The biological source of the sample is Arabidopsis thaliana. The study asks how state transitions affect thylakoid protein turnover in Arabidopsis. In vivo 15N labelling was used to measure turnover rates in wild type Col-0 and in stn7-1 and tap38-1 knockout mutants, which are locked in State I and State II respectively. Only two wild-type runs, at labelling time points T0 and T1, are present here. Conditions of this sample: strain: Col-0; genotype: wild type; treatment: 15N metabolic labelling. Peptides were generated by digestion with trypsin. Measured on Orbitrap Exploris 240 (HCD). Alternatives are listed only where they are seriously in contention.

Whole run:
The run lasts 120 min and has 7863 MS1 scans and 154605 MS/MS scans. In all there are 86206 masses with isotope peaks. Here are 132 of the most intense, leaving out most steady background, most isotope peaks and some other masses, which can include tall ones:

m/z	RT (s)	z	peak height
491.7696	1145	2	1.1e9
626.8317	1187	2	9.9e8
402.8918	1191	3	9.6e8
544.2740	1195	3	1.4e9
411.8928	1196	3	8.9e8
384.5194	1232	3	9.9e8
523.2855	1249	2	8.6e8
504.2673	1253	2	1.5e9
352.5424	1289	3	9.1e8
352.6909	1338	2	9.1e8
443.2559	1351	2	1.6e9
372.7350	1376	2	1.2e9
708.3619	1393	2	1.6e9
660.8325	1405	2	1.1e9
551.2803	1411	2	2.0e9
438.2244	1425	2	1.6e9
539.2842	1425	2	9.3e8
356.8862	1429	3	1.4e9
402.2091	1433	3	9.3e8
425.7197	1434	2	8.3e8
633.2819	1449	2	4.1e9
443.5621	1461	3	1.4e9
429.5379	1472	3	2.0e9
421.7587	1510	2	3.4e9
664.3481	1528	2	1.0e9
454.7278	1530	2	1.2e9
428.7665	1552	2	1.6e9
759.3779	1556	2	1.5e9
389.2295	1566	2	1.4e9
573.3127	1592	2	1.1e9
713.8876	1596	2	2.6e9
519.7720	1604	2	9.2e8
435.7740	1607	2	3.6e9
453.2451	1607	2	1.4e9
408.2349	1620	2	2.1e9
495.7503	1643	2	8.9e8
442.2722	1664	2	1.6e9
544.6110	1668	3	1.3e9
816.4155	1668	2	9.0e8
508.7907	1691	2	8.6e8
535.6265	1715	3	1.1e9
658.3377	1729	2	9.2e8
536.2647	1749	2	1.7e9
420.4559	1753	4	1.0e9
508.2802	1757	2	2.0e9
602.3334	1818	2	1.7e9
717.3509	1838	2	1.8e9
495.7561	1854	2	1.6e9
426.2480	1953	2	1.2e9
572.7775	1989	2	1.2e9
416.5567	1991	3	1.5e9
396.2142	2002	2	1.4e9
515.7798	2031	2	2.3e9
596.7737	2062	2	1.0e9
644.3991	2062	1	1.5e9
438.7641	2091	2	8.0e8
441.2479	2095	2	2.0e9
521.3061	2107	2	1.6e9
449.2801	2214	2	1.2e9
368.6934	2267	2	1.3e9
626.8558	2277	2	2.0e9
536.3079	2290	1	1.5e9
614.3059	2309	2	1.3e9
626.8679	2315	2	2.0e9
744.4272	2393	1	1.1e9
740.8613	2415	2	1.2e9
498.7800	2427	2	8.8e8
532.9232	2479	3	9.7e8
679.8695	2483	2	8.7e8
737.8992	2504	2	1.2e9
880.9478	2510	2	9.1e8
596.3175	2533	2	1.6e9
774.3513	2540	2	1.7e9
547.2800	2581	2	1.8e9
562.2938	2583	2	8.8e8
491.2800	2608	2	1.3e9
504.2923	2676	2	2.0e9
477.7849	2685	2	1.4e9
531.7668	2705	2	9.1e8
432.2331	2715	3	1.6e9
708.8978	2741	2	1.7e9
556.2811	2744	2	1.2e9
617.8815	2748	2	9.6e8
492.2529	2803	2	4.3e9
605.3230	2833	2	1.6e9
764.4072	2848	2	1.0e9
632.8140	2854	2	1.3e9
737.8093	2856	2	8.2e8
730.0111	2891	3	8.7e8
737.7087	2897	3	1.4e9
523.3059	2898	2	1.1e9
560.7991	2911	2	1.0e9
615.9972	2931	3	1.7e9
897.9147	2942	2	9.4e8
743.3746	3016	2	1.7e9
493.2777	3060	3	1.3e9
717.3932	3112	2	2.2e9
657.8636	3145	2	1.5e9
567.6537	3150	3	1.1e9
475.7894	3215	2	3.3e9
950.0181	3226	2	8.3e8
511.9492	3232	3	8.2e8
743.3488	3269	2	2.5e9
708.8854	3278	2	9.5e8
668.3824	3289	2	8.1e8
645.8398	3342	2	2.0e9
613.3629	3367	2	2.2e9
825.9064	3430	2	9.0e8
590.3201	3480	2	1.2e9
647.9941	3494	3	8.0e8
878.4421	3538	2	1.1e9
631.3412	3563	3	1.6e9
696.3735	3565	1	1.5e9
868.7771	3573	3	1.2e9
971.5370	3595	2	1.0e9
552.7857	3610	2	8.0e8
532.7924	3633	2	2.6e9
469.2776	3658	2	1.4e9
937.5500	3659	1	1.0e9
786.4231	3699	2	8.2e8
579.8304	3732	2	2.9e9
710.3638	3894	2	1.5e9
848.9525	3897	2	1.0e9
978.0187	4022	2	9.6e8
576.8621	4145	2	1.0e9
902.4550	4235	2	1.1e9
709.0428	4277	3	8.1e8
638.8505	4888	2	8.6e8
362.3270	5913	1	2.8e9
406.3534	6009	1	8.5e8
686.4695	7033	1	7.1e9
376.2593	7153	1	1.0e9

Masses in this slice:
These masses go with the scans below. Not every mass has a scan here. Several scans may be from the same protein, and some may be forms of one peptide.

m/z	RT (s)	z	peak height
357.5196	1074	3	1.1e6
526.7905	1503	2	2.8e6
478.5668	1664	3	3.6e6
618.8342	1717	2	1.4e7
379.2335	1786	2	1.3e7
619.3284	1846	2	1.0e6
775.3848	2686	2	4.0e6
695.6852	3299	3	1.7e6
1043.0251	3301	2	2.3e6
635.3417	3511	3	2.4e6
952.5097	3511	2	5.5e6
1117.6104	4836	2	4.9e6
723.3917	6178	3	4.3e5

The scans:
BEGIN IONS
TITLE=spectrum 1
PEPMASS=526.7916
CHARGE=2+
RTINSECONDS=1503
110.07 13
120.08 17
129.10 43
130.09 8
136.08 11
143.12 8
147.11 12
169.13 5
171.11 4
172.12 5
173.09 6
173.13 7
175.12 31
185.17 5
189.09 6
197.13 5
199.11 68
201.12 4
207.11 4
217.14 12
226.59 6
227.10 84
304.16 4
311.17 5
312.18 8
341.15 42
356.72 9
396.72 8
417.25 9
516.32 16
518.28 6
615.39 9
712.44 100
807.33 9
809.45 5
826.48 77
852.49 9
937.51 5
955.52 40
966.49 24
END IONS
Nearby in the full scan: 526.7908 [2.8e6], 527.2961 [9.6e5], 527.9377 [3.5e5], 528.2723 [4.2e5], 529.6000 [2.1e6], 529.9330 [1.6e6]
Peaks accounted for:
y1 +R: 175.12
y2 +E: 304.16
y3 +L: 417.25
y4 +V: 516.32
y5 +V: 615.39
y6 +P: 712.44
y6++: 356.72
y7 +N: 826.48
y8 +E: 955.52
b2 +PE: 227.10
b3 +N: 341.15
y7-NH3: 809.45
y8-H2O: 937.51
a2: 199.11
precursor-NH3++: 518.28
int. PV-CO: 169.13
int. PV: 197.13
int. NPV: 311.17
Candidate peptides:
1. PENPVVLER: near certain, 99%

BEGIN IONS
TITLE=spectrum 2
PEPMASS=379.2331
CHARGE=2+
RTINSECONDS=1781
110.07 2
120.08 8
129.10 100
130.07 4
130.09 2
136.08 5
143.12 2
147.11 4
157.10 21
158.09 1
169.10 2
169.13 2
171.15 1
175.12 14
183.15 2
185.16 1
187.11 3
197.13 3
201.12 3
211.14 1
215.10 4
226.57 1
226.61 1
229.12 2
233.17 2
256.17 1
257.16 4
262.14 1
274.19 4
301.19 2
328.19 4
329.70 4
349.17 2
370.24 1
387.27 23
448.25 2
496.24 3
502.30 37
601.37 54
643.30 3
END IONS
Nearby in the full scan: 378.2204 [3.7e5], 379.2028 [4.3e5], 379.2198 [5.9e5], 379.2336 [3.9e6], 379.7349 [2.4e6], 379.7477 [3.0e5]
Peaks accounted for:
y1 +R: 175.12
y2 +V: 274.19
y3 +L: 387.27
y4 +D: 502.30
y5 +V: 601.37
y5++: 301.19
b2 +GV: 157.10
b3 +V: 256.17
y1-NH3: 158.09
y2-NH3: 257.16
y3-NH3: 370.24
a2: 129.10
int. VD-CO: 187.11
int. DL-CO: 201.12
int. VD: 215.10
int. DL: 229.12
int. VDL: 328.19
Candidate peptides:
1. GVVDLVR: likely, 80%

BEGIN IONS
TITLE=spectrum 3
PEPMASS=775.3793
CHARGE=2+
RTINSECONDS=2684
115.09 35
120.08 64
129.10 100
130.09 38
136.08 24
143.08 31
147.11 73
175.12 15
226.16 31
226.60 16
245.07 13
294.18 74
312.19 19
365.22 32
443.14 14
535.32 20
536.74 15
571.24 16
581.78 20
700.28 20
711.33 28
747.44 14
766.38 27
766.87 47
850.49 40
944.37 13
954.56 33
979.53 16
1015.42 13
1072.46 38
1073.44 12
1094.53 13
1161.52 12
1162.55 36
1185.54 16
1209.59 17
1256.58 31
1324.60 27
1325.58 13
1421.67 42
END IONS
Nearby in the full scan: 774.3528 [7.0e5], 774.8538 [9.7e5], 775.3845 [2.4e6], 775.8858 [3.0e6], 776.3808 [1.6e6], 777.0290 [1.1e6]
Peaks accounted for:
y1 +K: 147.11
y2 +F: 294.18
y3 +A: 365.22
y5 +GL: 535.32
y8 +PFA: 850.49
y9 +E: 979.53
y10 +D: 1094.53
y11 +D: 1209.59
y12 +D: 1324.60
y13 +P: 1421.67
y13++: 711.33
b2 +KP: 226.16
b5 +DDD: 571.24
b6 +E: 700.28
b9 +PFA: 1015.42
b10 +G: 1072.46
b10++: 536.74
b11 +L: 1185.54
b12 +A: 1256.58
y1-H2O: 129.10
y1-NH3: 130.09
precursor-H2O++: 766.38
precursor-NH3++: 766.87
int. DE: 245.07
imm F: 120.08
Candidate peptides:
1. KPDDDEPFAGLAFK: near certain, 99%

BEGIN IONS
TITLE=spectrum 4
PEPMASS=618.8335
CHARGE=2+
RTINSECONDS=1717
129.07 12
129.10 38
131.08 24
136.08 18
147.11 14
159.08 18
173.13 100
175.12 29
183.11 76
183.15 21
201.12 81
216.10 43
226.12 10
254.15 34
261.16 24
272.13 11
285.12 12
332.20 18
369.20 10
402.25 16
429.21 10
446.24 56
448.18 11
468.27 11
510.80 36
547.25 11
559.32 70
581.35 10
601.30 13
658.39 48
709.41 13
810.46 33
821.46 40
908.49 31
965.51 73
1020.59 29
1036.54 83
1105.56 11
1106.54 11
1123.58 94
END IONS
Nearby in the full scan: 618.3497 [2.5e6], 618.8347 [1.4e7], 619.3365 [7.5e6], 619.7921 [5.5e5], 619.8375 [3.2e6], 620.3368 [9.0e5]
Peaks accounted for:
y1 +K: 147.11
y2 +N: 261.16
y3 +A: 332.20
y4 +N: 446.24
y5 +L: 559.32
y6 +V: 658.39
y7 +Y: 821.46
y8 +S: 908.49
y9 +G: 965.51
y10 +A: 1036.54
y11 +S: 1123.58
b2 +IS: 201.12
y1-H2O: 129.10
y4-NH3: 429.21
y11-H2O: 1105.56
b2-H2O: 183.11
b3-H2O: 254.15
a2: 173.13
int. AG: 129.07
int. SA-CO: 131.08
int. SA: 159.08
int. SAG: 216.10
imm Y: 136.08
Candidate peptides:
1. ISAGSYVLNANK: near certain, 99%

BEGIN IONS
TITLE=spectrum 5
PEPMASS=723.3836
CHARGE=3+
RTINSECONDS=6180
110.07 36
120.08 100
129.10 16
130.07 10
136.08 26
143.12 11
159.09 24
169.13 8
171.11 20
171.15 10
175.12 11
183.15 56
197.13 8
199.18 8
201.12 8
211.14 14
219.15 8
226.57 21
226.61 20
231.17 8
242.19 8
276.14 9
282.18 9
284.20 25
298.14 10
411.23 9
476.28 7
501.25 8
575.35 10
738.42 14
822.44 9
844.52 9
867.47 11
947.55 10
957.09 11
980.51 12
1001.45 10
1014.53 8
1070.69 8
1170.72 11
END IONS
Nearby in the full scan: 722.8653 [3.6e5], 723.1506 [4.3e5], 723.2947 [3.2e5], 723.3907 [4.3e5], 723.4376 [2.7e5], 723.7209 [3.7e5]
Peaks accounted for:
y1 +R: 175.12
y4 +STL: 476.28
y5 +V: 575.35
y6 +Y: 738.42
y7 +Q[+0.9840]: 867.47
y8 +F: 1014.53
a2: 171.15
int. PLA: 282.18
int. PLAE: 411.23
imm F: 120.08
imm Y: 136.08
Candidate peptides:
1. VVDSLVPLAEMFQ[+0.9840]YVSTLR: very likely, 90%

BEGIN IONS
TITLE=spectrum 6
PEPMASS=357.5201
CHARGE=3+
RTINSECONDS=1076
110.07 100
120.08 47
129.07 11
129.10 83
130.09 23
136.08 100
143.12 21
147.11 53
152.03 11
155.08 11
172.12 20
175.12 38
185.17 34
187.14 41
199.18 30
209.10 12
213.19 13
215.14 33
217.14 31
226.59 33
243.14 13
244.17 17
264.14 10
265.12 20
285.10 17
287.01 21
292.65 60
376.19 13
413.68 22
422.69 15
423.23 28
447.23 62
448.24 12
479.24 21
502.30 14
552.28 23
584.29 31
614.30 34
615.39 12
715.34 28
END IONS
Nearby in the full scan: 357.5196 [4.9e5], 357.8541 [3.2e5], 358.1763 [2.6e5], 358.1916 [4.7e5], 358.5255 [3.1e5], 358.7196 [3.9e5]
Peaks accounted for:
y1 +R: 175.12
y3 +NS: 376.19
y4 +A: 447.23
y5 +H: 584.29
y5++: 292.65
y6 +M: 715.34
y7++ +E: 422.69
y8++ +L: 479.24
y7-H2O++: 413.68
a2: 199.18
imm H: 110.07
Candidate peptides:
1. LLEMHANSR: near certain, 99%

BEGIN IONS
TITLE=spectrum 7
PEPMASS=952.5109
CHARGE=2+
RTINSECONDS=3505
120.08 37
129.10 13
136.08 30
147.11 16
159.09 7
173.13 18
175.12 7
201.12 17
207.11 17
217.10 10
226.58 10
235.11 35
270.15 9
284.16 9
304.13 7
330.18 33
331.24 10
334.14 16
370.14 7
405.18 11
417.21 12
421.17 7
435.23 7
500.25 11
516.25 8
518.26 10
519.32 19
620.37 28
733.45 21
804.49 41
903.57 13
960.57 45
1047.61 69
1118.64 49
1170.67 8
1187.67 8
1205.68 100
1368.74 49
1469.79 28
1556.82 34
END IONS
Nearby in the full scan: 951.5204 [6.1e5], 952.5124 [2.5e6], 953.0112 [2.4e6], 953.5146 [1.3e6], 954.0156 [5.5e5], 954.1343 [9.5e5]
Peaks accounted for:
y1 +K: 147.11
y3 +AL: 331.24
y5 +ST: 519.32
y6 +T: 620.37
y7 +L: 733.45
y8 +A: 804.49
y10 +GV: 960.57
y11 +S: 1047.61
y12 +A: 1118.64
y13 +S: 1205.68
y14 +Y: 1368.74
y15 +T: 1469.79
y16 +S: 1556.82
b2 +FS: 235.11
b4 +IS: 435.23
y1-H2O: 129.10
y13-H2O: 1187.67
b2-H2O: 217.10
b3-H2O: 330.18
b4-H2O: 417.21
b5-H2O: 518.26
a2: 207.11
int. SI-CO: 173.13
int. SI: 201.12
imm F: 120.08
imm Y: 136.08
Candidate peptides:
1. FSISTYSASGVALTSTALK: near certain, 99%

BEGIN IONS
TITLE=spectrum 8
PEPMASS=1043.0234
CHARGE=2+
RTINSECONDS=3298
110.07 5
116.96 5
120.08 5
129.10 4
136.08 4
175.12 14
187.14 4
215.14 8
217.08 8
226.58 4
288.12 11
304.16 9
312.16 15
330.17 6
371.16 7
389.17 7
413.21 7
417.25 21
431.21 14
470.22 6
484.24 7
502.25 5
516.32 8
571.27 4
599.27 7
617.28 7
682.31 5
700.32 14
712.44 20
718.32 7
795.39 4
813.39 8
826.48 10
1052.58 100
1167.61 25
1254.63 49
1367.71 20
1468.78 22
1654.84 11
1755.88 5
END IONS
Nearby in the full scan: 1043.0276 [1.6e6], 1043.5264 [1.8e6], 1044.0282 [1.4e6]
Against scan 1, the neutral mass is about 1032.46 Da heavier. Shared peaks include that scan's y1, y2, y3, y4, y6 and y7.
Peaks accounted for:
y1 +R: 175.12
y2 +E: 304.16
y3 +L: 417.25
y4 +V: 516.32
y6 +PV: 712.44
y7 +N: 826.48
y9 +PE: 1052.58
y10 +D: 1167.61
y11 +S: 1254.63
y12 +L: 1367.71
y13 +T: 1468.78
y15 +GE: 1654.84
y16 +T: 1755.88
b2 +DT: 217.08
b3 +I: 330.17
b4 +T: 431.21
b6 +GE: 617.28
b7 +T: 718.32
b3-H2O: 312.16
b4-H2O: 413.21
b5-H2O: 470.22
b6-H2O: 599.27
b7-H2O: 700.32
b8-H2O: 813.39
int. TI-CO: 187.14
int. TI: 215.14
int. TGE: 288.12
int. TGET: 389.17
Candidate peptides:
1. DTITGETLSDPENPVVLER: near certain, 99%

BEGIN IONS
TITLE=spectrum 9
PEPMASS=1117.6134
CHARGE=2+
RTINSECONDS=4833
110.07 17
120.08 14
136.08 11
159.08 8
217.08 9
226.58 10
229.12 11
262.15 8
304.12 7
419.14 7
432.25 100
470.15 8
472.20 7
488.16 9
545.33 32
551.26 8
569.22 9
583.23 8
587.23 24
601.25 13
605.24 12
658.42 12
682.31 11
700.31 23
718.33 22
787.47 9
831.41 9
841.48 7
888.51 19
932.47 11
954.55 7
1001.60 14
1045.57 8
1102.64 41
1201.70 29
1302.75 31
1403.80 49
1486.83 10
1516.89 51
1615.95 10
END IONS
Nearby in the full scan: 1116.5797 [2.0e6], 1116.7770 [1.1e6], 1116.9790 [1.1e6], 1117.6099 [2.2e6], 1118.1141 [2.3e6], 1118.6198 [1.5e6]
Peaks accounted for:
y4: 432.25
y5 +L: 545.33
y6 +I: 658.42
y7 +E: 787.47
y8 +T: 888.51
y9 +L: 1001.60
y10 +T: 1102.64
y11 +V: 1201.70
y12 +T: 1302.75
y13 +T: 1403.80
y14 +L: 1516.89
y15 +V: 1615.95
b2 +ID: 229.12
b7: 718.33
b8 +L: 831.41
b9 +T: 932.47
b6-H2O: 601.25
b7-H2O: 700.31
int. DT: 217.08
int. TDS: 304.12
int. DTDS: 419.14
Candidate peptides:
1. IDTDSSVLTTVTLTEILPSTK: near certain, 99%

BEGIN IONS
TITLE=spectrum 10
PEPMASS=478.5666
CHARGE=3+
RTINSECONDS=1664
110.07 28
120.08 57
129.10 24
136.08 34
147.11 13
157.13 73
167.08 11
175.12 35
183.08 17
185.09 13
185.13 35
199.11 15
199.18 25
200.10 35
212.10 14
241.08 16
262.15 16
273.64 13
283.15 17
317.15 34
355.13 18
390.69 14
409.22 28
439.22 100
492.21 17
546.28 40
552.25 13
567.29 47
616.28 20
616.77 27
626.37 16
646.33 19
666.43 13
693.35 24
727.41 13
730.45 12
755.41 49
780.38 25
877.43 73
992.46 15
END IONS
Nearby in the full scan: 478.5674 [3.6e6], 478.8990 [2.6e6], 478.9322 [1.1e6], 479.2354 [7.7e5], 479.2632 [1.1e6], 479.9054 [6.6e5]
Peaks accounted for:
y1 +R: 175.12
y2 +S: 262.15
y3 +F: 409.22
y4 +H: 546.28
y4++: 273.64
y5 +F: 693.35
y6 +S: 780.38
y6++: 390.69
y7 +P: 877.43
y7++: 439.22
y8 +D: 992.46
b2 +LA: 185.13
y9-H2O++: 552.25
y10-H2O++: 616.28
y10-NH3++: 616.77
a2: 157.13
int. AQ: 200.10
imm H: 110.07
imm F: 120.08
Candidate peptides:
1. LAQEDPSFHFSR: near certain, 99%

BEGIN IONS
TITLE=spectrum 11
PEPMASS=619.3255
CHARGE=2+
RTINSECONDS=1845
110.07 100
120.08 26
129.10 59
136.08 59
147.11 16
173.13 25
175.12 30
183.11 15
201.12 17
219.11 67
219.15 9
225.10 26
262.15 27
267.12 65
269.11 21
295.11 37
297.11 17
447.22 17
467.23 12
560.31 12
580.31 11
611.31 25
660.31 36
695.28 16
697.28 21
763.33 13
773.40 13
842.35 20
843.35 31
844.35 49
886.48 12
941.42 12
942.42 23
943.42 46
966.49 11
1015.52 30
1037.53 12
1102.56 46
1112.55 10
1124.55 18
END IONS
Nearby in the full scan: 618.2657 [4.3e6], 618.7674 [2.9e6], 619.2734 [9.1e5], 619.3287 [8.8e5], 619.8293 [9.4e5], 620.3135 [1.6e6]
Against scan 4, the neutral mass is about 0.98 Da heavier. Recurring here: scan 4's b2 and y1. Moved by the same mass: scan 4's y4 to 447.22, y5 to 560.31, y9 to 966.49, y10 to 1037.53, y11 to 1124.55.
Peaks accounted for:
y1 +K: 147.11
y4 +NAN[+0.9840]: 447.22
y5 +L: 560.31
y9: 966.49
y10 +A: 1037.53
y11 +S: 1124.55
b2 +IS: 201.12
y1-H2O: 129.10
b2-H2O: 183.11
a2: 173.13
imm Y: 136.08
Candidate peptides:
1. ISAGSYVLNAN[+0.9840]K: toss-up, 60%
2. ISAGSYVLN[+0.9840]ANK: long shot, 30%
The doubt is over which residue is modified.

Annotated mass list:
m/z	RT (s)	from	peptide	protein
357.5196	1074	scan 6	LLEMHANSR	CPEFG
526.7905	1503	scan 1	PENPVVLER	CPEFG
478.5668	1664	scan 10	LAQEDPSFHFSR	CPEFG
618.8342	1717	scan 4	ISAGSYVLNANK	CPEFG
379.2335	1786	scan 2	GVVDLVR (uncertain)	CPEFG (or a close relative), if the peptide is right
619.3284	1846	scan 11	ISAGSYVLNAN[+0.9840]K (site uncertain)	CPEFG
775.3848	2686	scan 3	KPDDDEPFAGLAFK	CPEFG
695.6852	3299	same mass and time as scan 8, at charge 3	DTITGETLSDPENPVVLER	CPEFG
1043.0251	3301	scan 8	DTITGETLSDPENPVVLER	CPEFG
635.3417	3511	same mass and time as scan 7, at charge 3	FSISTYSASGVALTSTALK	VDAC2
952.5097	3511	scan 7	FSISTYSASGVALTSTALK	VDAC2
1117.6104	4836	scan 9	IDTDSSVLTTVTLTEILPSTK	VDAC2
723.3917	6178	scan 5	VVDSLVPLAEMFQ[+0.9840]YVSTLR	CPEFG

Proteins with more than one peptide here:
- Scans 1, 3, 4, 5, 6, 8, 10 and 11: 7 peptides of Elongation factor G, chloroplastic (CPEFG, Q9SI75). These scans cover residues 389-402, 422-433, 442-450, 469-487, 517-528 and 729-747 of its 783 residues. Scan 2 may belong here too.
- Scans 7 and 9: 2 peptides of Mitochondrial outer membrane protein porin 2 (VDAC2, Q9FJX3). These scans cover residues 29-47 and 71-91 of its 276 residues.